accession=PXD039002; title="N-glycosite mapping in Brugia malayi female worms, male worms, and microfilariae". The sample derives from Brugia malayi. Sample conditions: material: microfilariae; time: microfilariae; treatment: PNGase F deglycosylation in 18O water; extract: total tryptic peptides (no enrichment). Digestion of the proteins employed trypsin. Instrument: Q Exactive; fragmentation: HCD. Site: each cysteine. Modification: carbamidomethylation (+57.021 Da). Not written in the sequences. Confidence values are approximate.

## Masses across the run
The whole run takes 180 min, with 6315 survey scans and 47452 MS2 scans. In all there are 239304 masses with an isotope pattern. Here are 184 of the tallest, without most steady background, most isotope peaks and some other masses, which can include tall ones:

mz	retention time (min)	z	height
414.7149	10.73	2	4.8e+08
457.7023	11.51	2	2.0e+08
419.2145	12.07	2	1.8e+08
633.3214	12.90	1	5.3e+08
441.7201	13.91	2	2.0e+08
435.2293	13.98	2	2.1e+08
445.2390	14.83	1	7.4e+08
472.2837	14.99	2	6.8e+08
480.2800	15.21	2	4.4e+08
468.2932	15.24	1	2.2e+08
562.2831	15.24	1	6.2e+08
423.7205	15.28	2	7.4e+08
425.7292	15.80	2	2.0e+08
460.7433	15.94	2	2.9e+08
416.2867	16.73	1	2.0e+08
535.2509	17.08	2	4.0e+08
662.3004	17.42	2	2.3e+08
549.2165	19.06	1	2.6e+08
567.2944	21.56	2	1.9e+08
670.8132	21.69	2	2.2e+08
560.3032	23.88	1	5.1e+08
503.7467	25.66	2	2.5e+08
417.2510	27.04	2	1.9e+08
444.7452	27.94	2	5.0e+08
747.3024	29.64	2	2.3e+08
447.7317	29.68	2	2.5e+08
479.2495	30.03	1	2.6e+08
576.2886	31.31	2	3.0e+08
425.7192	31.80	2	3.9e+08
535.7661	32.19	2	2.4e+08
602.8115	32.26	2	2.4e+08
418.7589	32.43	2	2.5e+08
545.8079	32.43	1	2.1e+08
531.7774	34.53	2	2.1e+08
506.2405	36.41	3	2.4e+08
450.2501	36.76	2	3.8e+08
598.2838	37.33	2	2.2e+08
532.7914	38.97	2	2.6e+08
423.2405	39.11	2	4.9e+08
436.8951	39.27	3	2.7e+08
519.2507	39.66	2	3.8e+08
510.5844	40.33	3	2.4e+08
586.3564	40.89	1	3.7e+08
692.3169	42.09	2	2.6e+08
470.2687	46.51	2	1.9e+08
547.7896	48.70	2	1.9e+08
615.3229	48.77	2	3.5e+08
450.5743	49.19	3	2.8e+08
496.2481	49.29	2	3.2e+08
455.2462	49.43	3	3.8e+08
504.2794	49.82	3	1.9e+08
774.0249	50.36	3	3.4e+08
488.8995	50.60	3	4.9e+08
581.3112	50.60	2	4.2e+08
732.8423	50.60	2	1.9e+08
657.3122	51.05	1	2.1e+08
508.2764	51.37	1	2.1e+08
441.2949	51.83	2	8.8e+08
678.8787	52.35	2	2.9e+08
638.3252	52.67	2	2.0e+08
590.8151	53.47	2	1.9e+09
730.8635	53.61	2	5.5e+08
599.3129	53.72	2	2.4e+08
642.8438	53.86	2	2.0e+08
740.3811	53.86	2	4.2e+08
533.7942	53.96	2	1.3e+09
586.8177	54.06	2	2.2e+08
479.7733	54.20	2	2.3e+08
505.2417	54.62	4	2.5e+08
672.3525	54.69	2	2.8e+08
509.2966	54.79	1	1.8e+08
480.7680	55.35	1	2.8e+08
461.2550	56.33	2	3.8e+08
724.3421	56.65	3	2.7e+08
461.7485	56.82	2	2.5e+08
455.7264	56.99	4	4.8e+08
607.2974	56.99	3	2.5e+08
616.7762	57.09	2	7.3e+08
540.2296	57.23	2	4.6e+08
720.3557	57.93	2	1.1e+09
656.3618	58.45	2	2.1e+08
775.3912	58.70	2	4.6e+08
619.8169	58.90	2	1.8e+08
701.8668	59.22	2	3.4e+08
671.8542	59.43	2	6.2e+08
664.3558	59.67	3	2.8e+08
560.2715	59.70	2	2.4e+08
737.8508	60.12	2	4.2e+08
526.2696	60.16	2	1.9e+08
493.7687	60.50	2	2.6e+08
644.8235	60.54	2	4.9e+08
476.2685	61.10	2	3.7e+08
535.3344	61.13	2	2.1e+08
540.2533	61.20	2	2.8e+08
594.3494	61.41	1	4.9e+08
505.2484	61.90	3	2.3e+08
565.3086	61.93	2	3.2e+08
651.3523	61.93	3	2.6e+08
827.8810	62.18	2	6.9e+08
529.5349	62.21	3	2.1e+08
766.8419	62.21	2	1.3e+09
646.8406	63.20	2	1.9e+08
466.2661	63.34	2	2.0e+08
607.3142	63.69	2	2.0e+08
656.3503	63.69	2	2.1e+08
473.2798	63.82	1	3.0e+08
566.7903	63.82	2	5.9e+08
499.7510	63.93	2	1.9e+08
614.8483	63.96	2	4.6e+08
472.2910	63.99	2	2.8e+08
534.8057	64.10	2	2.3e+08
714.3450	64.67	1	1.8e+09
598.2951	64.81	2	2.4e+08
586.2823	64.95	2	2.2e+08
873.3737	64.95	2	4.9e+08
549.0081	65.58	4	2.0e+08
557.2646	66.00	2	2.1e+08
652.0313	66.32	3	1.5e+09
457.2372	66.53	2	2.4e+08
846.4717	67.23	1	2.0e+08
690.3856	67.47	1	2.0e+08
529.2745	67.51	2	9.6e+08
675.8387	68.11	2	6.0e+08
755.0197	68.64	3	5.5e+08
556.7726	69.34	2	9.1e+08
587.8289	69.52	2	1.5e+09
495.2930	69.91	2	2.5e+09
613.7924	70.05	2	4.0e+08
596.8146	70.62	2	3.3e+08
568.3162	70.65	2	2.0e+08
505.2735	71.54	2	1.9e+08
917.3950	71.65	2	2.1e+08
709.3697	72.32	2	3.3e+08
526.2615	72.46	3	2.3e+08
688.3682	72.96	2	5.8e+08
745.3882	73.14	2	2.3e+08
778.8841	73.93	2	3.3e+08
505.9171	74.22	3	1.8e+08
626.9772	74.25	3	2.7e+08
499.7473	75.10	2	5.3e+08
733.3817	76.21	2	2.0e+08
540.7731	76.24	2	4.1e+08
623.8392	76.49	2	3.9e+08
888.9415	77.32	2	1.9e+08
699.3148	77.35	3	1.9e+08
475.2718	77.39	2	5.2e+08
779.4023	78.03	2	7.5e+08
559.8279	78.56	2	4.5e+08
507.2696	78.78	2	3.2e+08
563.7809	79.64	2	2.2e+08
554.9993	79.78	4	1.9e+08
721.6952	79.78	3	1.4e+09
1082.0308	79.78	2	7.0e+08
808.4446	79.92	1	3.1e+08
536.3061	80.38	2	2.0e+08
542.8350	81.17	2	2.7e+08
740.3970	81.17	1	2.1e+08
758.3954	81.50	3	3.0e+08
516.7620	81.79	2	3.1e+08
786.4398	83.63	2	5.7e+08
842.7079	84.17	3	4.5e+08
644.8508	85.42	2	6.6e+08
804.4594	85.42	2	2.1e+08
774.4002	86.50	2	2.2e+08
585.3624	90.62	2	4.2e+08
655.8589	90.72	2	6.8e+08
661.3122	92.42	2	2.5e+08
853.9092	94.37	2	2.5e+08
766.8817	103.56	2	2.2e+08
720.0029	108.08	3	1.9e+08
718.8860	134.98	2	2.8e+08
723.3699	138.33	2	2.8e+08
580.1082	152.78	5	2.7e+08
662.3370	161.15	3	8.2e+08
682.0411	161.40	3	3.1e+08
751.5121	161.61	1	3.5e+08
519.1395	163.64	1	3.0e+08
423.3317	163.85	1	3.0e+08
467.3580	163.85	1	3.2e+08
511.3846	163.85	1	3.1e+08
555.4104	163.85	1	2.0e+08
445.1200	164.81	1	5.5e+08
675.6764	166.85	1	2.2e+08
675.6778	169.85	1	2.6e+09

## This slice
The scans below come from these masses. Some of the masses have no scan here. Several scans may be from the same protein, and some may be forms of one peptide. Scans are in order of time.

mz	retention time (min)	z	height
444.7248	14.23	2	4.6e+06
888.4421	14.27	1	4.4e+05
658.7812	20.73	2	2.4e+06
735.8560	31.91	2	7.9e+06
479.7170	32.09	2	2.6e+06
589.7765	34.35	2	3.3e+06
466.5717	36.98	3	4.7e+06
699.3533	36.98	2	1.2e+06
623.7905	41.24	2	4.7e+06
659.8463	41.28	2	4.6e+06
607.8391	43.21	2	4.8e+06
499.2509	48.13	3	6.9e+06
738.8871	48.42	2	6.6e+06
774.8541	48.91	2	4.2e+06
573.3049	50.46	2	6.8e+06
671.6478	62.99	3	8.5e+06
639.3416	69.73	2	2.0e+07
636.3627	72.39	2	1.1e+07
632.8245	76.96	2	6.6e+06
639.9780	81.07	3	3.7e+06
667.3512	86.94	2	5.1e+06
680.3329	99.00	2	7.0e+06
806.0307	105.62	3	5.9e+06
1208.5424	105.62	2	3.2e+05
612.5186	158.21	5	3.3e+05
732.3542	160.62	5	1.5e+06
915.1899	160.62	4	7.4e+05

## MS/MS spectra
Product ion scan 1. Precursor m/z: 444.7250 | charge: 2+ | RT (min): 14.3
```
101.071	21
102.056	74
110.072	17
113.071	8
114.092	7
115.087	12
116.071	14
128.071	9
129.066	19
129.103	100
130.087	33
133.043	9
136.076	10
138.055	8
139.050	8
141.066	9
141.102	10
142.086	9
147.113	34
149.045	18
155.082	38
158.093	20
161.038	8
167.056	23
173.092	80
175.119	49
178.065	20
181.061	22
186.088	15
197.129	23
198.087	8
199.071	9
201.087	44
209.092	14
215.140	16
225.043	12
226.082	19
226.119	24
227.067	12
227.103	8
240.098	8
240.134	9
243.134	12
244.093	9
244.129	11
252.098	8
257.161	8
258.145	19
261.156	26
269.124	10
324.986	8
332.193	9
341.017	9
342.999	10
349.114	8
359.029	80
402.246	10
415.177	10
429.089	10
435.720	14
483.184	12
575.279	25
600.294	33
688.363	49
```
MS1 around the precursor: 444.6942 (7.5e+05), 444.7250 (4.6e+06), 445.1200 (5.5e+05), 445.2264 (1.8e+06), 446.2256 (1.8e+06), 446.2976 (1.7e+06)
Peptide: AEIENANK
Confidence in the match: secure, 98%
From: Alpha-tubulin N-acetyltransferase (Bm6206, A0A4E9F073)
Marked peaks: E immonium (102.06), y1-18 (129.10), y1-17 (130.09), y1 (147.11), a2 (173.09), b2 (201.09), y2-17 (244.13), y2 (261.16), y3 (332.19), parent-18^2+ (435.72), y5 (575.28), y6 (688.36)

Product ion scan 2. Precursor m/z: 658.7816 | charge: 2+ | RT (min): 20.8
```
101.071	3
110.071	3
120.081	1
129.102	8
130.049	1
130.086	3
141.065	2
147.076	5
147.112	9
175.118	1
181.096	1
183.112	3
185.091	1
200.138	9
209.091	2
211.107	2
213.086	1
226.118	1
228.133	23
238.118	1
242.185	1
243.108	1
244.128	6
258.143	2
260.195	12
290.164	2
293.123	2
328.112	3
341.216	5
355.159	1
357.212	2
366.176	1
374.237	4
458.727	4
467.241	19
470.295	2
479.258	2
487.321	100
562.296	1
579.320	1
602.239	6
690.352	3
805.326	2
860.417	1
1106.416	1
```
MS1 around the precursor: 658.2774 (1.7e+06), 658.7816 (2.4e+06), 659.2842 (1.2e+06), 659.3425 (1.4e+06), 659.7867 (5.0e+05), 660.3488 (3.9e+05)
Peptide: IPDDAGDDENQK
Confidence in the match: probable, 90%
From: K Homology domain-containing protein (Bma-imph-1, A0A4E9FD47)
Marked peaks: Q immonium (101.07), y1-18 (129.10), y1-17 (130.09), y1 (147.11), y2-17 (258.14), y11^2+ (602.24), y7 (805.33), y10 (1106.42)

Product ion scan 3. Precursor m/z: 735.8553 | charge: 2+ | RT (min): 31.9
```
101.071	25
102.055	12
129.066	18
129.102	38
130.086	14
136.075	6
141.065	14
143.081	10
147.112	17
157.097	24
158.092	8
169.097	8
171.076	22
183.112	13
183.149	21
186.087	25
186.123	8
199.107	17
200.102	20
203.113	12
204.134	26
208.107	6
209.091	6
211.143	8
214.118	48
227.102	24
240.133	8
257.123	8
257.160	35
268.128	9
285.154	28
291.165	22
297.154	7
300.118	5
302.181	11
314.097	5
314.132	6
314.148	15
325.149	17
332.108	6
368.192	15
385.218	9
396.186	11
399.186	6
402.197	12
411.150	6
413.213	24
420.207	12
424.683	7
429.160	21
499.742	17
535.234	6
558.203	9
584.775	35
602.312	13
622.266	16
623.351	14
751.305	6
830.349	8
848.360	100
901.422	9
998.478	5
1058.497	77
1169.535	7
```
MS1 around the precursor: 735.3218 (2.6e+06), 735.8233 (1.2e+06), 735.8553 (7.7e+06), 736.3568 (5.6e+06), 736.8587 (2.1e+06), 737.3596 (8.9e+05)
Peptide: not identified

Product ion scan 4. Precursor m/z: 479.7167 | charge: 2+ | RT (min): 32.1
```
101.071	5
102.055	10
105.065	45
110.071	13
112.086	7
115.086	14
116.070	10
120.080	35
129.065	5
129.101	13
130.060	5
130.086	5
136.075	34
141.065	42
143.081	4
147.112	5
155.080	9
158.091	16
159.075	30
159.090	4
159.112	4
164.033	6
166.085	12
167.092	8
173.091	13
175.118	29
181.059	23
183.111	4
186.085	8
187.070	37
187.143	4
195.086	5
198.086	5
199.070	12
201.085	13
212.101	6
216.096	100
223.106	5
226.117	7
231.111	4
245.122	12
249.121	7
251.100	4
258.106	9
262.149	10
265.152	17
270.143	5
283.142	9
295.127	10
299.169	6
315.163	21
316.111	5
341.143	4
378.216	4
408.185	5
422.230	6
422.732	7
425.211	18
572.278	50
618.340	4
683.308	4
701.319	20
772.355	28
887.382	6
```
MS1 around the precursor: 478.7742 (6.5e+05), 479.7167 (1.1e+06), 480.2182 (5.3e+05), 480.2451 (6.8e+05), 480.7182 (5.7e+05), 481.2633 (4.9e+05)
Peptide: ADAEFYSR
Confidence in the match: secure, 99%
From: BMA-ERL-1 (Bma-erl-1, A0A0J9Y9B3)
Marked peaks: E immonium (102.06), R-17 immonium (112.09), F immonium (120.08), Y immonium (136.08), y1-17 (158.09), a2 (159.08), y1 (175.12), b2 (187.07), y2-17 (245.12), b3 (258.11), y2 (262.15), int DAE (316.11), y3-17 (408.19), y3 (425.21), y4 (572.28), y5-18 (683.31), y5 (701.32), y6 (772.36), y7 (887.38)

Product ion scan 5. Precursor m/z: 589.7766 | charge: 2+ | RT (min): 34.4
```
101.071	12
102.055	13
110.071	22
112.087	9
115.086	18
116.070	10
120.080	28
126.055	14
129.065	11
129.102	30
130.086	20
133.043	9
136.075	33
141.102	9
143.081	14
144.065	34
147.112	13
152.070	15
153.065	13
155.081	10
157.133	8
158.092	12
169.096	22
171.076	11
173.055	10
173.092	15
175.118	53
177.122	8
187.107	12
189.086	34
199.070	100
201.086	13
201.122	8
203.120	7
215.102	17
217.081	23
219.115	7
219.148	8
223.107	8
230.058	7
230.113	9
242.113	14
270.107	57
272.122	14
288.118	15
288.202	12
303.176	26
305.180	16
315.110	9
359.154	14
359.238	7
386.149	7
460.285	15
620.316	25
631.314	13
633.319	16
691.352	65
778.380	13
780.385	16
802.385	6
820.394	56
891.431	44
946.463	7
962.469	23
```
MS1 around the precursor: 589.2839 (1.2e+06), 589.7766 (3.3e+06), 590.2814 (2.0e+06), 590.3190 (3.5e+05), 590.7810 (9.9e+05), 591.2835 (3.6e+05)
Peptide: DTAAEACTAIR
Confidence in the match: secure, 99%
From: BMA-SELD-1, isoform c (bma-seld-1, A0A0K0JNN8)
Marked peaks: E immonium (102.06), R-17 immonium (112.09), int AA-28 (115.09), C(cam) immonium (133.04), int AA (143.08), int TA-18 (155.08), y1-17 (158.09), int TA (173.09), y1 (175.12), a2 (189.09), b2-18 (199.07), int AE (201.09), b2 (217.08), b3-18 (270.11), int AAE (272.12), b3 (288.12), y2 (288.20), b4 (359.15), y3 (359.24), y4 (460.29), y5 (620.32), y6 (691.35), y7-18 (802.39), y7 (820.39), y8 (891.43), y9 (962.47)

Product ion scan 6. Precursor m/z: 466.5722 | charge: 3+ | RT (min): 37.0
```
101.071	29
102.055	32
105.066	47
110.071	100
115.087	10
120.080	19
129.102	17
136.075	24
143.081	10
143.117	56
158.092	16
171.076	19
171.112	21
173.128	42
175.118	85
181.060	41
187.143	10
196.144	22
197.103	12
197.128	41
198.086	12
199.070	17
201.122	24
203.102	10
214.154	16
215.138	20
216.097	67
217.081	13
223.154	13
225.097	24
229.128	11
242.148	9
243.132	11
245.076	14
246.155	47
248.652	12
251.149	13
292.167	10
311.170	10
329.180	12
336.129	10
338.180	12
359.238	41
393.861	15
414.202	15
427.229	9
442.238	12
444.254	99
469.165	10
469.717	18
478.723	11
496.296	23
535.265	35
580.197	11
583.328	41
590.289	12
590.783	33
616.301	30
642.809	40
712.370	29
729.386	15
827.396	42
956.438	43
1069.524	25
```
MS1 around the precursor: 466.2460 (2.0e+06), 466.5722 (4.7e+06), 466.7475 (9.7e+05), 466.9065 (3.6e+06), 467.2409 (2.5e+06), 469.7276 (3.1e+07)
Peptide: ISQLEDESHIAR
Confidence in the match: secure, 99%
From: BMA-ERL-1 (Bma-erl-1, A0A0J9Y9B3)
Marked peaks: Q immonium (101.07), E immonium (102.06), H immonium (110.07), y1-17 (158.09), a2 (173.13), y1 (175.12), int SH-28 (197.10), int SQ-18 (198.09), int ES-18 (199.07), b2 (201.12), int QL-28 (214.15), int LE-28 (215.14), int SQ (216.10), int ES (217.08), int HI-28 (223.15), int SH (225.10), y2-17 (229.13), int QL (242.15), int LE (243.13), int ED (245.08), y2 (246.16), y4^2+ (248.65), int HI (251.15), y5^2+ (292.17), b3-18 (311.17), b3 (329.18), int SHI (338.18), y3 (359.24), y7^2+ (414.20), int DESH (469.17), y8-18^2+ (469.72), y8^2+ (478.72), y4 (496.30), y9^2+ (535.27), y5 (583.33), y10-18^2+ (590.29), y10-17^2+ (590.78), y11^2+ (642.81), y6 (712.37), y7 (827.40), y8 (956.44), y9 (1069.52)

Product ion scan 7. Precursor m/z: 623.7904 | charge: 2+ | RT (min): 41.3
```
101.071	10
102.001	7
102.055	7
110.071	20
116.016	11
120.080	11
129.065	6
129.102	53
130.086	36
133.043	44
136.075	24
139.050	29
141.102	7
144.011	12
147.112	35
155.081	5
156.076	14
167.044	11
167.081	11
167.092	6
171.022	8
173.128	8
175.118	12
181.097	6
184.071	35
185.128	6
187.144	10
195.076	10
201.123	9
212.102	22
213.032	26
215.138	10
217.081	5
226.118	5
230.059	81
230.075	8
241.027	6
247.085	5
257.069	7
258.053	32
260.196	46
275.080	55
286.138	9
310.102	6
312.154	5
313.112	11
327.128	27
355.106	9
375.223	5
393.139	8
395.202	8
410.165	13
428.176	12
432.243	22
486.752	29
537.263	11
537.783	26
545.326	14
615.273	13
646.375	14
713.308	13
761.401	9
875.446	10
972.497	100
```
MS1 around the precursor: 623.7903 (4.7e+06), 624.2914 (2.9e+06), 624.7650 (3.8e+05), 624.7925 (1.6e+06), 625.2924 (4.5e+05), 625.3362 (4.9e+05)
Peptide: CNPNDTIGDLK
Confidence in the match: secure, 99%
From: Ubiquitin-like protein 5 (bma-ubl-5, A0A0K0J067)
Marked peaks: y1-18 (129.10), y1-17 (130.09), a1 (133.04), y1 (147.11), int TI-28 (187.14), int NP (212.10), int TI (215.14), int DT (217.08), int ND (230.08), a2 (247.09), b2-18 (257.07), b2-17 (258.05), y2 (260.20), b2 (275.08), int IGD (286.14), int PND (327.13), b3-17 (355.11), y3 (375.22), int PNDT (428.18), y4 (432.24), y9^2+ (486.75), y5 (545.33), parent-17^2+ (615.27), y6 (646.38), y7 (761.40), y8 (875.45), y9 (972.50)

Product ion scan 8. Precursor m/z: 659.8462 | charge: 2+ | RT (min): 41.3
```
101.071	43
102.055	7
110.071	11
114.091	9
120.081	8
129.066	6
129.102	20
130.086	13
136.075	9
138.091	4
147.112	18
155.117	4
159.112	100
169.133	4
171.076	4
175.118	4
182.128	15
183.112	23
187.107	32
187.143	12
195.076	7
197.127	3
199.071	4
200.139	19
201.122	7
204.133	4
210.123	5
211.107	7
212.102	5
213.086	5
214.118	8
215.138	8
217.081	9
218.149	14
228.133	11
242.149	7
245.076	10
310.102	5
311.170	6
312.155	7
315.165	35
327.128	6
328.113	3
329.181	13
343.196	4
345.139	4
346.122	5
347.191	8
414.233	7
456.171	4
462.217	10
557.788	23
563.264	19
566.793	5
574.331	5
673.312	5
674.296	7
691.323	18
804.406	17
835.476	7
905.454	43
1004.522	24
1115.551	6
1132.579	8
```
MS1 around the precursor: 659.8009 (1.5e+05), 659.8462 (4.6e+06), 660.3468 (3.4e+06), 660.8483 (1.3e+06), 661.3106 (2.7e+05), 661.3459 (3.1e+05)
Peptide: SVQVTLQTDEAK
Confidence in the match: secure, 99%
From: BMA-ERL-1 (Bma-erl-1, A0A0J9Y9B3)
Marked peaks: Q immonium (101.07), E immonium (102.06), y1-18 (129.10), y1-17 (130.09), y1 (147.11), a2 (159.11), b2 (187.11), int TL-28 (187.14), int TL-18 (197.13), int TD-18 (199.07), y2-18 (200.14), y2-17 (201.12), int TL (215.14), int TD (217.08), y2 (218.15), int VQ (228.13), int LQ (242.15), int DE (245.08), b3 (315.17), int QTD-18 (327.13), int TDE-18 (328.11), y3-18 (329.18), int TLQ (343.20), int QTD (345.14), int TDE (346.12), y3 (347.19), b4 (414.23), y4 (462.22), y10-18^2+ (557.79), y5 (563.26), y10^2+ (566.79), y6-18 (673.31), y6-17 (674.30), y6 (691.32), y7 (804.41), y8 (905.45), y9 (1004.52), y10-17 (1115.55), y10 (1132.58)

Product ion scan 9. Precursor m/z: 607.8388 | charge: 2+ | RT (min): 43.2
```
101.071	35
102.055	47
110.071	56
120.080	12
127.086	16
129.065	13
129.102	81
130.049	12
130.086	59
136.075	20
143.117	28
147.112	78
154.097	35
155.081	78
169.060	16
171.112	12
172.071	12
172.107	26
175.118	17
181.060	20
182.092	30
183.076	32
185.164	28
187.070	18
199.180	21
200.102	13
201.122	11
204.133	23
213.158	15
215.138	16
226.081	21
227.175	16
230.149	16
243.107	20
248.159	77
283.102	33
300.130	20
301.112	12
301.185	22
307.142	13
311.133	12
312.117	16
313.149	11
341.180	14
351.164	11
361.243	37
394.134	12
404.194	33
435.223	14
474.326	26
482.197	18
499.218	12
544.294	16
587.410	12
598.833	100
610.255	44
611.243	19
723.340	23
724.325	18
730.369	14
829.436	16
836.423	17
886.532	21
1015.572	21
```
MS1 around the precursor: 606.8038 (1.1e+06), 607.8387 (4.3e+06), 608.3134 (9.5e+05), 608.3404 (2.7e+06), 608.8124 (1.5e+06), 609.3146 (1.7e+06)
Peptide: QAEGNQLLLTK
Confidence in the match: secure, 99%
From: BMA-ERL-1 (Bma-erl-1, A0A0J9Y9B3)
Marked peaks: a1 (101.07), E immonium (102.06), y1-18 (129.10), y1-17 (130.09), y1 (147.11), int EG-18 (169.06), int GN (172.07), a2 (172.11), b2-18 (182.09), b2-17 (183.08), int EG (187.07), int LL-28 (199.18), b2 (200.10), int LT (215.14), int LL (227.18), y2-18 (230.15), int NQ (243.11), y2 (248.16), int EGN-18 (283.10), int GNQ (300.13), int EGN (301.11), b3-18 (311.13), b3-17 (312.12), y3 (361.24), y4 (474.33), b5-18 (482.20), y5 (587.41), parent-18^2+ (598.83), b6-18 (610.26), b6-17 (611.24), b7-18 (723.34), b7-17 (724.33), b8-18 (836.42), y8 (886.53), y9 (1015.57)

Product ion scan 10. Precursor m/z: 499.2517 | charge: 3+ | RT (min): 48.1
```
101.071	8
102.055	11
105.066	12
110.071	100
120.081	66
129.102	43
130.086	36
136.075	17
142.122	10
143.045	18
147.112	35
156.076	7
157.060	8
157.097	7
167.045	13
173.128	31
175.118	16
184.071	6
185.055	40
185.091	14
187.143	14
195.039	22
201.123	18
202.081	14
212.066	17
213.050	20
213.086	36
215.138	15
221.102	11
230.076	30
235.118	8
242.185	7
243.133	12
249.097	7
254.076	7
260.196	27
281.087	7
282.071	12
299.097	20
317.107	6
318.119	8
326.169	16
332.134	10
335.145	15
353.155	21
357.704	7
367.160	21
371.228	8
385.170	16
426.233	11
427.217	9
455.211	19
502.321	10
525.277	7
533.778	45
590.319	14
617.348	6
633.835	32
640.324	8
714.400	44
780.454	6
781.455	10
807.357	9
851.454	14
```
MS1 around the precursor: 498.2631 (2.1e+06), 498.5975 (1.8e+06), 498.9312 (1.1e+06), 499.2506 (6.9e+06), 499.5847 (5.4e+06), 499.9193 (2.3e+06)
Peptide: DNSISQHPDIELK
Confidence in the match: secure, 99%
From: K Homology domain-containing protein (Bma-imph-1, A0A4E9FD47)
Marked peaks: Q immonium (101.07), E immonium (102.06), H immonium (110.07), y1-18 (129.10), y1-17 (130.09), y1 (147.11), int SI-28 (173.13), int PD-28 (185.09), int SI (201.12), a2 (202.08), b2-18 (212.07), b2-17 (213.05), int PD (213.09), int IE-28 (215.14), b2 (230.08), int HP (235.12), y2-18 (242.19), int IE (243.13), y2 (260.20), b3-18 (299.10), b3 (317.11), int PDI (326.17), int SQH-18 (335.15), int SQH (353.16), y6^2+ (357.70), y3-18 (371.23), y7^2+ (426.23), int PDIE (455.21), y4 (502.32), y9^2+ (533.78), y10^2+ (590.32), y5 (617.35), y11^2+ (633.84), y6 (714.40), y7 (851.45)

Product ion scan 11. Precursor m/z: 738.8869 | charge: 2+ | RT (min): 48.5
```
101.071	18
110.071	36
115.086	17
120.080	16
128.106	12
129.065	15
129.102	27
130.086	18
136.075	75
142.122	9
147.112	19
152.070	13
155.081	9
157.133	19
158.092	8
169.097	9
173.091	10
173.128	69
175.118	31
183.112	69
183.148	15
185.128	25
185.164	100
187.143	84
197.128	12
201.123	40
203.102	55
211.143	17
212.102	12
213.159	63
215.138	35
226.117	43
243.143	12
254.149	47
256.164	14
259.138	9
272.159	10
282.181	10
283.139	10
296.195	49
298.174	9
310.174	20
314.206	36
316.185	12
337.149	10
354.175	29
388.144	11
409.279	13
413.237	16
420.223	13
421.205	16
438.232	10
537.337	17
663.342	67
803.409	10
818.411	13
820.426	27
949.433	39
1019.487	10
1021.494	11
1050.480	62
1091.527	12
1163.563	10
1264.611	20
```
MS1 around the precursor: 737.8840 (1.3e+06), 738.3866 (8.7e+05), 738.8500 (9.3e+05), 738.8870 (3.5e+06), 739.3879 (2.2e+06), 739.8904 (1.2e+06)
Peptide: LVTITGNDPQQYK
Confidence in the match: secure, 99%
From: K Homology domain-containing protein (Bma-imph-1, A0A4E9FD47)
Marked peaks: Q immonium (101.07), y1-18 (129.10), y1-17 (130.09), Y immonium (136.08), y1 (147.11), a2 (185.16), b2 (213.16), int ITG-18 (254.15), int ITG (272.16), b3-18 (296.20), int TIT-18 (298.17), y2 (310.17), b3 (314.21), int TIT (316.19), int PQQ (354.18), int TGND (388.14), b4-18 (409.28), y3-18 (420.22), y3-17 (421.21), y3 (438.23), y5 (663.34), y8 (949.43), y9 (1050.48), y10 (1163.56), y11 (1264.61)

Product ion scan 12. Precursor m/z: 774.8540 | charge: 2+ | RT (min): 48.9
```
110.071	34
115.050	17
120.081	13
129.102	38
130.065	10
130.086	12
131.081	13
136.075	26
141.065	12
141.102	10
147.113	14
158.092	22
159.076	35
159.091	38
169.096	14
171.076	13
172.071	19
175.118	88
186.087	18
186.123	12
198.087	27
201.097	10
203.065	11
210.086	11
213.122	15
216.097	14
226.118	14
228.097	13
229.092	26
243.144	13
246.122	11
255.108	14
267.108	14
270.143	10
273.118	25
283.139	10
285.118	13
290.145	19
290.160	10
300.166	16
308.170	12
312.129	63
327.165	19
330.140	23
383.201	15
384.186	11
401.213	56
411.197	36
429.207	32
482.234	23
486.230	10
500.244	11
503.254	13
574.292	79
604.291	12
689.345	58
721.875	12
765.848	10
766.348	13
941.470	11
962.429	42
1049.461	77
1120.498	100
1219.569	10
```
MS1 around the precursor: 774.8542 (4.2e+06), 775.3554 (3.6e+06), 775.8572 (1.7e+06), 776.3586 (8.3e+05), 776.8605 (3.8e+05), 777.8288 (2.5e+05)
Peptide: TGGGGVASWSDANVDR
Confidence in the match: secure, 99%
From: Splicing factor 3A subunit 2 (Bma-repo-1, A0A0I9R2V5)
Marked peaks: int GG (115.05), a2 (131.08), b2-18 (141.07), y1-17 (158.09), b2 (159.08), W immonium (159.09), int GGG (172.07), y1 (175.12), int AN (186.09), b3-18 (198.09), int SD (203.07), b3 (216.10), int GGGG (229.09), b4-18 (255.11), b4 (273.12), y2 (290.15), b5-18 (312.13), b5 (330.14), a6 (401.21), b6-18 (411.20), b6 (429.21), b7-18 (482.23), y4-17 (486.23), b7 (500.24), y4 (503.25), y5 (574.29), parent-18^2+ (765.85), parent-18^2+ iso1 (766.35), y8 (962.43), y9 (1049.46), y10 (1120.50), y11 (1219.57)

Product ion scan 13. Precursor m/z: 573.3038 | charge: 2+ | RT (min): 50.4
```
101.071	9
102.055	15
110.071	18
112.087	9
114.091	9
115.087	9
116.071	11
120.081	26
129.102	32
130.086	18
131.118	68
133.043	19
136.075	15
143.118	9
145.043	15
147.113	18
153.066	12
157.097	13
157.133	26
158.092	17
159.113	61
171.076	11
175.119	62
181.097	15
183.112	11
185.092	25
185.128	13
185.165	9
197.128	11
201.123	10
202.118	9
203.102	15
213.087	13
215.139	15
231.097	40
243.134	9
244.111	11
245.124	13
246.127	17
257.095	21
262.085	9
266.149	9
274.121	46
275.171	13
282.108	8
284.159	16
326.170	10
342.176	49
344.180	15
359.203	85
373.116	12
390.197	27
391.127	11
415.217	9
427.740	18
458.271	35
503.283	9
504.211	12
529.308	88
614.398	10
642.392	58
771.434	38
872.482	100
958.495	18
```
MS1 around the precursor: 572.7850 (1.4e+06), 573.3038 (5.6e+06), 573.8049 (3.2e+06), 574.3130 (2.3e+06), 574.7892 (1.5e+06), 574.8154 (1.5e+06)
Peptide: LCTEIAVPSR
Confidence in the match: secure, 99%
From: K Homology domain-containing protein (Bma-imph-1, A0A4E9FD47)
Marked peaks: E immonium (102.06), R-17 immonium (112.09), C(cam) immonium (133.04), int PS-28 (157.10), int IA-28 (157.13), y1-17 (158.09), y1 (175.12), int PS (185.09), int IA (185.13), int VP (197.13), int TE-28 (203.10), int TE-18 (213.09), int EI-28 (215.14), int TE (231.10), int EI (243.13), y2-17 (245.12), a2 (246.13), int CT (262.09), int VPS-18 (266.15), b2 (274.12), int VPS (284.16), int TEI-18 (326.17), y3-17 (342.18), int TEI (344.18), y3 (359.20), int CTE-18 (373.12), int CTE (391.13), int TEIA (415.22), y8-18^2+ (427.74), y4 (458.27), b4 (504.21), y5 (529.31), y6 (642.39), y7 (771.43), y8 (872.48)

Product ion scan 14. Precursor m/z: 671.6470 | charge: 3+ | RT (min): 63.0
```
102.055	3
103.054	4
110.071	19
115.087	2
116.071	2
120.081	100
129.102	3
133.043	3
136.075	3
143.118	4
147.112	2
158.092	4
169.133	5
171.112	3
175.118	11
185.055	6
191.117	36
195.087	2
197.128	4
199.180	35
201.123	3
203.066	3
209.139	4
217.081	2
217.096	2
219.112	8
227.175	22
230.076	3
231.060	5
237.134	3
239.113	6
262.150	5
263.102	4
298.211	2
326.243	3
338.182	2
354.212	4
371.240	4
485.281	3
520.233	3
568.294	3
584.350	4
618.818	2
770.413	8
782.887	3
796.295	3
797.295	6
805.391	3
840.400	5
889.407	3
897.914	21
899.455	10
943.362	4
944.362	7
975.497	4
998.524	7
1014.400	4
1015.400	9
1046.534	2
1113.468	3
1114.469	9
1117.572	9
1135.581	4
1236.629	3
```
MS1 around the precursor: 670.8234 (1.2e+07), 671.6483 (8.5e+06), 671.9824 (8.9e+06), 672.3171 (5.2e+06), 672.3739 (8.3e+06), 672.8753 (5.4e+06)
Peptide: AFDDDNVTHVEGEVNPVR
Confidence in the match: secure, 99%
From: Obg-like ATPase 1 (Bma-tag-210, A0A0I9N856)
Marked peaks: E immonium (102.06), H immonium (110.07), F immonium (120.08), y1-17 (158.09), int PV-28 (169.13), y1 (175.12), a2 (191.12), int PV (197.13), int VT (201.12), int DD-28 (203.07), int HV-28 (209.14), b2 (219.11), int DN (230.08), int DD (231.06), int HV (237.13), int TH (239.11), int FD (263.10), int VTH (338.18), y3-17 (354.21), y3 (371.24), y4 (485.28), y10^2+ (568.29), y5 (584.35), y11^2+ (618.82), y7 (770.41), y14^2+ (782.89), y15^2+ (840.40), y16-17^2+ (889.41), y16^2+ (897.91), y8 (899.46), y9 (998.52), b9 (1015.40), b10 (1114.47), y10-18 (1117.57), y10 (1135.58), y11 (1236.63)
Probable co-eluting peptide: IIAAGLASEEELK (2+, m/z 672.37): y1 (147.11), b2 (227.18), b3 (298.21), y7 (805.39), y9 (975.50), y10 (1046.53)

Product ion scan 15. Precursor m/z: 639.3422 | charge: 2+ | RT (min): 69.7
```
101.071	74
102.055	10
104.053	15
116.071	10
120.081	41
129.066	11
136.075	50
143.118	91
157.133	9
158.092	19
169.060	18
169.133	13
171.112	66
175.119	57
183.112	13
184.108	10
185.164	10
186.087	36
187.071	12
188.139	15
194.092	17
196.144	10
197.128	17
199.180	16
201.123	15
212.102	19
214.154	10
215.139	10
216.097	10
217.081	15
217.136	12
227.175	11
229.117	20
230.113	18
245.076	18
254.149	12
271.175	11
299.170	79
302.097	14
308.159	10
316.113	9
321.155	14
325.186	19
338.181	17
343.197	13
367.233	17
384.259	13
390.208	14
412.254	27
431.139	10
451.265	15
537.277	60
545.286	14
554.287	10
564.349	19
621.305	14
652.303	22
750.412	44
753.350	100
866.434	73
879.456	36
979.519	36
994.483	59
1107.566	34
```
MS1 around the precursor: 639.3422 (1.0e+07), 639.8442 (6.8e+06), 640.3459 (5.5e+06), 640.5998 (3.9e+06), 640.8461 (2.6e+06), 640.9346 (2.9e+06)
Peptide: LGQLITDFSQR
Confidence in the match: probable, 90%
From: K Homology domain-containing protein (Bma-imph-1, A0A4E9FD47)
Marked peaks: Q immonium (101.07), F immonium (120.08), a2 (143.12), y1-17 (158.09), b2 (171.11), y1 (175.12), int GQ (186.09), int IT-18 (197.13), int LI-28 (199.18), int IT (215.14), int SQ (216.10), int TD (217.08), int LI (227.18), a3 (271.18), b3 (299.17), a4 (384.26), y3 (390.21), b4 (412.25), y4 (537.28), y9-18^2+ (545.29), y9^2+ (554.29), y5 (652.30), y6 (753.35), y7 (866.43), y8 (979.52), y9 (1107.57)

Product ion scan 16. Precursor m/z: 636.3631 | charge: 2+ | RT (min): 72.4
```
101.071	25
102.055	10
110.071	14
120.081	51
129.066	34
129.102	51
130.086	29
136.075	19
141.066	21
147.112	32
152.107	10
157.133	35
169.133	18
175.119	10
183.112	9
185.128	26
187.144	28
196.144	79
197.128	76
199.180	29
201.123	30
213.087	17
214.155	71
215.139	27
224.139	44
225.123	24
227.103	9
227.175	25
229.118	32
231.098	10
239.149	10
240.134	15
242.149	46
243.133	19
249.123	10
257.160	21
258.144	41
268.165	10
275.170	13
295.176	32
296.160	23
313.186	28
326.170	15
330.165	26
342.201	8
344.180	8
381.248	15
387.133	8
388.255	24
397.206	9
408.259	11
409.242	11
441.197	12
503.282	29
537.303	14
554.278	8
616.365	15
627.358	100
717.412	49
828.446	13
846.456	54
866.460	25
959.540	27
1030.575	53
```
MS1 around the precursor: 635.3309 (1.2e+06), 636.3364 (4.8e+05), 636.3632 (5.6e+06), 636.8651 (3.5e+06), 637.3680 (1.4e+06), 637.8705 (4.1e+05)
Peptide: QLALETIDLQK
Confidence in the match: secure, 99%
From: Splicing factor 3A subunit 2 (Bma-repo-1, A0A0I9R2V5)
Marked peaks: a1 (101.07), E immonium (102.06), y1-18 (129.10), y1-17 (130.09), y1 (147.11), int LA-28 (157.13), int LA (185.13), int TI-28 (187.14), int TI-18 (197.13), int ID-28 (201.12), int ET-18 (213.09), a2 (214.16), int TI (215.14), b2-18 (224.14), b2-17 (225.12), int ID (229.12), int ET (231.10), b2 (242.15), int LE (243.13), y2-18 (257.16), y2-17 (258.14), y2 (275.17), b3-18 (295.18), b3-17 (296.16), b3 (313.19), int LET-18 (326.17), int TID (330.17), int IDL (342.20), int LET (344.18), y3 (388.26), b4-18 (408.26), b4-17 (409.24), y4 (503.28), b5-18 (537.30), y5 (616.37), parent-18^2+ (627.36), y6 (717.41), y7-18 (828.45), y7 (846.46), b8-18 (866.46), y8 (959.54), y9 (1030.58)

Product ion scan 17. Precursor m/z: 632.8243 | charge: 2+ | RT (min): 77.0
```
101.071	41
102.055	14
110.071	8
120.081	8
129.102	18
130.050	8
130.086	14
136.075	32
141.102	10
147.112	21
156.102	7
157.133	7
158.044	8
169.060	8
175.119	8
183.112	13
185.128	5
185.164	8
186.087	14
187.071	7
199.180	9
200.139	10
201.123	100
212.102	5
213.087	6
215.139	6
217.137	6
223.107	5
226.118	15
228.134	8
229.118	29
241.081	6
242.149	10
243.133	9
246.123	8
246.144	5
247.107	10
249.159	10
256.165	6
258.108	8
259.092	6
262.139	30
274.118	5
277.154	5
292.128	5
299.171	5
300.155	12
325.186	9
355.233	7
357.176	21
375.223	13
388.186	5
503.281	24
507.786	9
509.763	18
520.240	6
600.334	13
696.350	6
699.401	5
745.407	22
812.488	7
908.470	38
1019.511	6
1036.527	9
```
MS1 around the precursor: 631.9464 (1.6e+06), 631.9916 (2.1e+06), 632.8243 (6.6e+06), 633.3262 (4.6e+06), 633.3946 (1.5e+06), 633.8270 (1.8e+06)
Peptide: DLQYLEGAIDK
Confidence in the match: probable, 95%
From: Obg-like ATPase 1 (Bma-tag-210, A0A0I9N856)
Marked peaks: Q immonium (101.07), E immonium (102.06), y1-18 (129.10), y1-17 (130.09), Y immonium (136.08), y1 (147.11), int AI-28 (157.13), int EG-18 (169.06), int AI (185.13), int EG (187.07), a2 (201.12), int LE-28 (215.14), b2 (229.12), int LQ (242.15), int LE (243.13), int YL-28 (249.16), int EGA (258.11), y2 (262.14), int YL (277.15), int QY (292.13), int LEG (300.16), b3 (357.18), y3 (375.22), y5 (503.28), y9-18^2+ (509.76), b4 (520.24), y7 (745.41), y8 (908.47), y9-17 (1019.51), y9 (1036.53)
Probable co-eluting peptide: LLQVLVPQVEK (2+, m/z 633.40): b3 (355.23), y5 (600.33), y6 (699.40), y7 (812.49)

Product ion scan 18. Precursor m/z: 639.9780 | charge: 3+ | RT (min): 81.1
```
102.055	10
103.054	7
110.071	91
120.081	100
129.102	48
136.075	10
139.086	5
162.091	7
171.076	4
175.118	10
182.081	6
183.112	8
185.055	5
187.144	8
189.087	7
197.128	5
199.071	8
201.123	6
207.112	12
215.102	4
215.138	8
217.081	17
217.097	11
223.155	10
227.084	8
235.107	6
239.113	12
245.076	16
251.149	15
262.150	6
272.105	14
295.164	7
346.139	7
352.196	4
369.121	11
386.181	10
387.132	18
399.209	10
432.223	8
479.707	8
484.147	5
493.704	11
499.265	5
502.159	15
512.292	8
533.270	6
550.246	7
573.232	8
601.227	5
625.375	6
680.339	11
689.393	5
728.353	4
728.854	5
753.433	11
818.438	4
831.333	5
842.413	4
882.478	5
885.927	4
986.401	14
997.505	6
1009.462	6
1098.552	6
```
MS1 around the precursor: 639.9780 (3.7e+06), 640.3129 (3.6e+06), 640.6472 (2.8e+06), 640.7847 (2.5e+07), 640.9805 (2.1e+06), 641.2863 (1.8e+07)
Peptide: FSEVDELTDEGALLHSR
Confidence in the match: secure, 99%
From: BMA-TEG-1 (Bma-teg-1, A0A0K0JNU5)
Marked peaks: E immonium (102.06), H immonium (110.07), F immonium (120.08), y1 (175.12), int LT-28 (187.14), int SE-28 (189.09), int LT-18 (197.13), int SE-18 (199.07), a2 (207.11), int VD (215.10), int LT (215.14), int SE (217.08), b2-18 (217.10), int LH-28 (223.16), b2 (235.11), int DE (245.08), int LH (251.15), y2 (262.15), b3-18 (346.14), y3 (399.21), y4 (512.29), y5 (625.38), y13^2+ (728.35), y13^2+ iso1 (728.85), y7 (753.43), y15^2+ (842.41), y8 (882.48), y16^2+ (885.93), y9 (997.51), y10 (1098.55)

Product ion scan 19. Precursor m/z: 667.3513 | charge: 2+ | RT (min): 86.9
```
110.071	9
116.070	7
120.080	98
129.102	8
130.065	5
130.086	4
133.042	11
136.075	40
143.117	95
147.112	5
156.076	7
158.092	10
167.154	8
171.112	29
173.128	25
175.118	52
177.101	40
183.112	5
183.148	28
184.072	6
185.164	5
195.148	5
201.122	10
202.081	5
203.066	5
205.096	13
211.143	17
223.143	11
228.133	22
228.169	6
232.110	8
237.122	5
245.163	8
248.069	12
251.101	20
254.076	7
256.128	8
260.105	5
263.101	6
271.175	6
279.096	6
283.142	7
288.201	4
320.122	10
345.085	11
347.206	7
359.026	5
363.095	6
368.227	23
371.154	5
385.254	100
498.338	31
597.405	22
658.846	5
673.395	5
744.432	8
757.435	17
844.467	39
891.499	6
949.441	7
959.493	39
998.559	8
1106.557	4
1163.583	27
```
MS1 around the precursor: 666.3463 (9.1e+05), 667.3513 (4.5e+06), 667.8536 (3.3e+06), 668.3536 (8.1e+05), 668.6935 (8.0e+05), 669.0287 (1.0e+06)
Peptide: GIGFDSCVIPLR
Confidence in the match: secure, 99%
From: BMA-SELD-1, isoform c (bma-seld-1, A0A0K0JNN8)
Marked peaks: F immonium (120.08), C(cam) immonium (133.04), a2 (143.12), y1-17 (158.09), b2 (171.11), y1 (175.12), int GF-28 (177.10), int IP-28 (183.15), int DS (203.07), int GF (205.10), int IP (211.14), b3 (228.13), int CV-28 (232.11), int SC (248.07), int CV (260.11), int FD (263.10), y2-17 (271.18), y2 (288.20), int GFD (320.12), int DSC-18 (345.09), int DSC (363.10), y3-17 (368.23), y3 (385.25), y4 (498.34), y5 (597.41), y6 (757.44), y7 (844.47), b9 (949.44), y8 (959.49), y9 (1106.56), y10 (1163.58)

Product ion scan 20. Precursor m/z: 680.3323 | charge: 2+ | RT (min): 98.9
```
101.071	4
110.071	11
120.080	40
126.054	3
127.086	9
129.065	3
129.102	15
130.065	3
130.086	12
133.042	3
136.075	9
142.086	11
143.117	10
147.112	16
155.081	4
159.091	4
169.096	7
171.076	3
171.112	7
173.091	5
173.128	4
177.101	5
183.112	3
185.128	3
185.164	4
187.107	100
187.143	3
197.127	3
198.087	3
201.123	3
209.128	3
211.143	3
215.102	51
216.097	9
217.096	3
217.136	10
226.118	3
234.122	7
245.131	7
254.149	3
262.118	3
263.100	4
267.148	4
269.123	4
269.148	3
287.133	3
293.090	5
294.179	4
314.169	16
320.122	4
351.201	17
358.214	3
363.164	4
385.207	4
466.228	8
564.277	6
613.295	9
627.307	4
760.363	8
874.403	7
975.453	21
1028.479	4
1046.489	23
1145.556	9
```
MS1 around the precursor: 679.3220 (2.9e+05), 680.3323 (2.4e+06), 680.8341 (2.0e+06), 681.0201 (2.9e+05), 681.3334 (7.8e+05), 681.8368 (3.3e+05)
Peptide: DVVATNFFDGFK
Confidence in the match: secure, 99%
From: BMA-SELD-1, isoform c (bma-seld-1, A0A0K0JNN8)
Marked peaks: F immonium (120.08), y1-18 (129.10), y1-17 (130.09), int VA-28 (143.12), y1 (147.11), int AT-18 (155.08), int VA (171.11), int AT (173.09), a2 (187.11), int TN-18 (198.09), b2 (215.10), int TN (216.10), int NF-28 (234.12), int NF (262.12), int FD (263.10), int ATN-18 (269.12), int ATN (287.13), y2 (294.18), b3 (314.17), int FDG (320.12), y3 (351.20), int TNF (363.16), b4 (385.21), y4 (466.23), y10-18^2+ (564.28), y5 (613.30), y6 (760.36), y7 (874.40), y8 (975.45), y9-18 (1028.48), y9 (1046.49), y10 (1145.56)

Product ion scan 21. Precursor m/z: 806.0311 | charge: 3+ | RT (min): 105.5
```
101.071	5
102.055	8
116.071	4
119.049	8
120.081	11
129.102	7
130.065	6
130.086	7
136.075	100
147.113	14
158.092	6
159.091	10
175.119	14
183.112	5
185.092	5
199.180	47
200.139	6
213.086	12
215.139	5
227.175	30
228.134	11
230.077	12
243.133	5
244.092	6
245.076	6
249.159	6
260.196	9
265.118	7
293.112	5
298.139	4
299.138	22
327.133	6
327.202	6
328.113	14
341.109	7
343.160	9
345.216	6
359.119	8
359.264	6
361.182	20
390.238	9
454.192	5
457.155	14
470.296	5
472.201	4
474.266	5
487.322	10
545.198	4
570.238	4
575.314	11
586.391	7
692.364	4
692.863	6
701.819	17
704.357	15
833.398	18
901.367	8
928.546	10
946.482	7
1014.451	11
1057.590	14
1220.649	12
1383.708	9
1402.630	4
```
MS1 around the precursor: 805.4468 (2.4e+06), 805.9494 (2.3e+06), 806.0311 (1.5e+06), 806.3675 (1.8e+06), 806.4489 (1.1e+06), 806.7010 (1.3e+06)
Peptide: IGGDEWDQIPDDELEETIGER
Confidence in the match: secure, 99%
From: Mitochondrial import receptor subunit TOM22 homolog (Bma-tomm-22, A0A0J9Y6D9)
Marked peaks: Q immonium (101.07), E immonium (102.06), y1-17 (158.09), W immonium (159.09), y1 (175.12), a3 (200.14), b3 (228.13), int GGD (230.08), int PDD (328.11), b4 (343.16), int GGDE (359.12), y3 (361.18), b5-18 (454.19), int PDDE (457.16), b5 (472.20), y4 (474.27), int PDDEL (570.24), y5 (575.31), y12^2+ (701.82), y6 (704.36), y7 (833.40), b8 (901.37), y8 (946.48), b9 (1014.45), y12 (1402.63)
Probable co-eluting peptide: LLYYEDNLVQVIK (2+, m/z 805.45): y1 (147.11), b2 (227.18), y2 (260.20), y3 (359.26), b3 (390.24), y4 (487.32), y5 (586.39), y8 (928.55), y9 (1057.59), y10 (1220.65), y11 (1383.71)

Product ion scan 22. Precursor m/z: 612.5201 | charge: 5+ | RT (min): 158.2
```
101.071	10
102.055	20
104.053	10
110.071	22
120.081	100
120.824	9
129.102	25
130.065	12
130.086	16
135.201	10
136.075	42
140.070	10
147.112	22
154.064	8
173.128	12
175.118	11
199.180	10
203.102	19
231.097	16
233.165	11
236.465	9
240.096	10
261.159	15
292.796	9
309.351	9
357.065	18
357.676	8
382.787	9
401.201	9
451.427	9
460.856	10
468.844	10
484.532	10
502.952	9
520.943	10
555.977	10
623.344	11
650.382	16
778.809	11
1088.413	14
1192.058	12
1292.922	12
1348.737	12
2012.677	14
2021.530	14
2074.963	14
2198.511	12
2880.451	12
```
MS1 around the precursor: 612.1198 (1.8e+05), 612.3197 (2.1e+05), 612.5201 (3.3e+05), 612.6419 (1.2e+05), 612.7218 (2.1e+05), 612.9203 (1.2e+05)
Peptide: unknown

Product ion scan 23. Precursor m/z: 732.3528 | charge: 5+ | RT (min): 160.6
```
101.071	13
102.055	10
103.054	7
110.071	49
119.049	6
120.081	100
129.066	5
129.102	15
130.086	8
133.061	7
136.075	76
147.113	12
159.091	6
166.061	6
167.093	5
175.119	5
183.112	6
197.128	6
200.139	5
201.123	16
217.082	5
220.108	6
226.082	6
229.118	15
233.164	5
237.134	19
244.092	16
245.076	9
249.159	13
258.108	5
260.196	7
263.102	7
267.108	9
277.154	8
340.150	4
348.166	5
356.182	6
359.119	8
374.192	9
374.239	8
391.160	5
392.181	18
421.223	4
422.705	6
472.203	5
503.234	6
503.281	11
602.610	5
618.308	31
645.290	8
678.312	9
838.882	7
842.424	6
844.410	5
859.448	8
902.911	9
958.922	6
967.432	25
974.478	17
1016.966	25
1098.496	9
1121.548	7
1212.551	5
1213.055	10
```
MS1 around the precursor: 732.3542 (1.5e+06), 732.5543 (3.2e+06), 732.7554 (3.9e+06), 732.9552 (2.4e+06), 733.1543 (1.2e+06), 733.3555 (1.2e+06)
Peptide: VHHEVNQFCSSHTLQEVYIDLFDQIDENLK
Confidence in the match: secure, 99%
From: BMA-ERL-1 (Bma-erl-1, A0A0J9Y9B3)
Marked peaks: Q immonium (101.07), E immonium (102.06), H immonium (110.07), F immonium (120.08), y1-18 (129.10), y1-17 (130.09), Y immonium (136.08), y1 (147.11), int EV-28 (201.12), int DE-28 (217.08), int EV (229.12), b2 (237.13), int DQ (244.09), int DE (245.08), int YI-28 (249.16), int QE (258.11), y2 (260.20), int FD (263.10), int HE (267.11), int YI (277.15), b3-18 (356.18), int DEN (359.12), b3 (374.19), y3 (374.24), int FDQ (391.16), int EVY (392.18), y7-18^2+ (421.22), b7^2+ (422.71), int DQID (472.20), b4 (503.23), y4 (503.28), y5 (618.31), b16^3+ (645.29), b17^3+ (678.31), b14^2+ (838.88), y7-17 (842.42), b7 (844.41), y7 (859.45), b15^2+ (902.91), b16-17^2+ (958.92), b16^2+ (967.43), y8 (974.48), b17^2+ (1016.97), b18^2+ (1098.50), y9 (1121.55), b20^2+ (1212.55), b20^2+ iso1 (1213.06)

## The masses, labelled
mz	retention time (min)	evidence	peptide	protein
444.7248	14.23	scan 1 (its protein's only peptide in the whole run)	AEIENANK	Alpha-tubulin N-acetyltransferase (A0A4E9F073) (rests on one peptide)
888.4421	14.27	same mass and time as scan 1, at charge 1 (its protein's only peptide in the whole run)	AEIENANK	Alpha-tubulin N-acetyltransferase (A0A4E9F073) (rests on one peptide)
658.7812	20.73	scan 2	IPDDAGDDENQK	Bma-imph-1
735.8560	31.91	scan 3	not assigned	-
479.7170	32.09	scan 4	ADAEFYSR	Bma-erl-1
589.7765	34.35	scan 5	DTAAEACTAIR	bma-seld-1
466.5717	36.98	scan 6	ISQLEDESHIAR	Bma-erl-1
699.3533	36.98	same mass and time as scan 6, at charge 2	ISQLEDESHIAR	Bma-erl-1
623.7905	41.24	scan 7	CNPNDTIGDLK	bma-ubl-5
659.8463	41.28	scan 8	SVQVTLQTDEAK	Bma-erl-1
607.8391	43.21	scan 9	QAEGNQLLLTK	Bma-erl-1
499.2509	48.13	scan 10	DNSISQHPDIELK	Bma-imph-1
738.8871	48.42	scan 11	LVTITGNDPQQYK	Bma-imph-1
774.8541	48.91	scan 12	TGGGGVASWSDANVDR	Bma-repo-1
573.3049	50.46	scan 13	LCTEIAVPSR	Bma-imph-1
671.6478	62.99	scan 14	AFDDDNVTHVEGEVNPVR	Bma-tag-210
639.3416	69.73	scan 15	LGQLITDFSQR	Bma-imph-1
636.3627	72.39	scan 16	QLALETIDLQK	Bma-repo-1
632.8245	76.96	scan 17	DLQYLEGAIDK	Bma-tag-210
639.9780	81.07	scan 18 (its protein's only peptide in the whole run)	FSEVDELTDEGALLHSR	Bma-teg-1 (rests on one peptide)
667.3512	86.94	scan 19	GIGFDSCVIPLR	bma-seld-1
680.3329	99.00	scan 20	DVVATNFFDGFK	bma-seld-1
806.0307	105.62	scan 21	IGGDEWDQIPDDELEETIGER	Bma-tomm-22
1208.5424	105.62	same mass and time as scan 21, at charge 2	IGGDEWDQIPDDELEETIGER	Bma-tomm-22
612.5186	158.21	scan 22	not assigned	-
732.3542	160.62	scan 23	VHHEVNQFCSSHTLQEVYIDLFDQIDENLK	Bma-erl-1
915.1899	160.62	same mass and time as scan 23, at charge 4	VHHEVNQFCSSHTLQEVYIDLFDQIDENLK	Bma-erl-1

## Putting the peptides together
- Scans 2, 10, 11, 13 and 15: 5 peptides of K Homology domain-containing protein (Bma-imph-1, A0A4E9FD47). These scans cover residues 216-228, 501-513, 535-544, 570-581 and 601-611 of its 639 residues.
- Scans 4, 6, 8, 9 and 23: 5 peptides of BMA-ERL-1 (Bma-erl-1, A0A0J9Y9B3). These scans cover residues 60-71, 119-148, 241-252, 257-264 and 267-277 of its 318 residues.
- Scans 5, 19 and 20: 3 peptides of BMA-SELD-1, isoform c (bma-seld-1, A0A0K0JNN8). These scans cover residues 54-65 and 127-149 of its 386 residues.
- Scans 12 and 16: 2 peptides of Splicing factor 3A subunit 2 (Bma-repo-1, A0A0I9R2V5). These scans cover residues 11-26 and 32-42 of its 250 residues.
- Scans 14 and 17: 2 peptides of Obg-like ATPase 1 (Bma-tag-210, A0A0I9N856). These scans cover residues 126-143 and 156-166 of its 397 residues.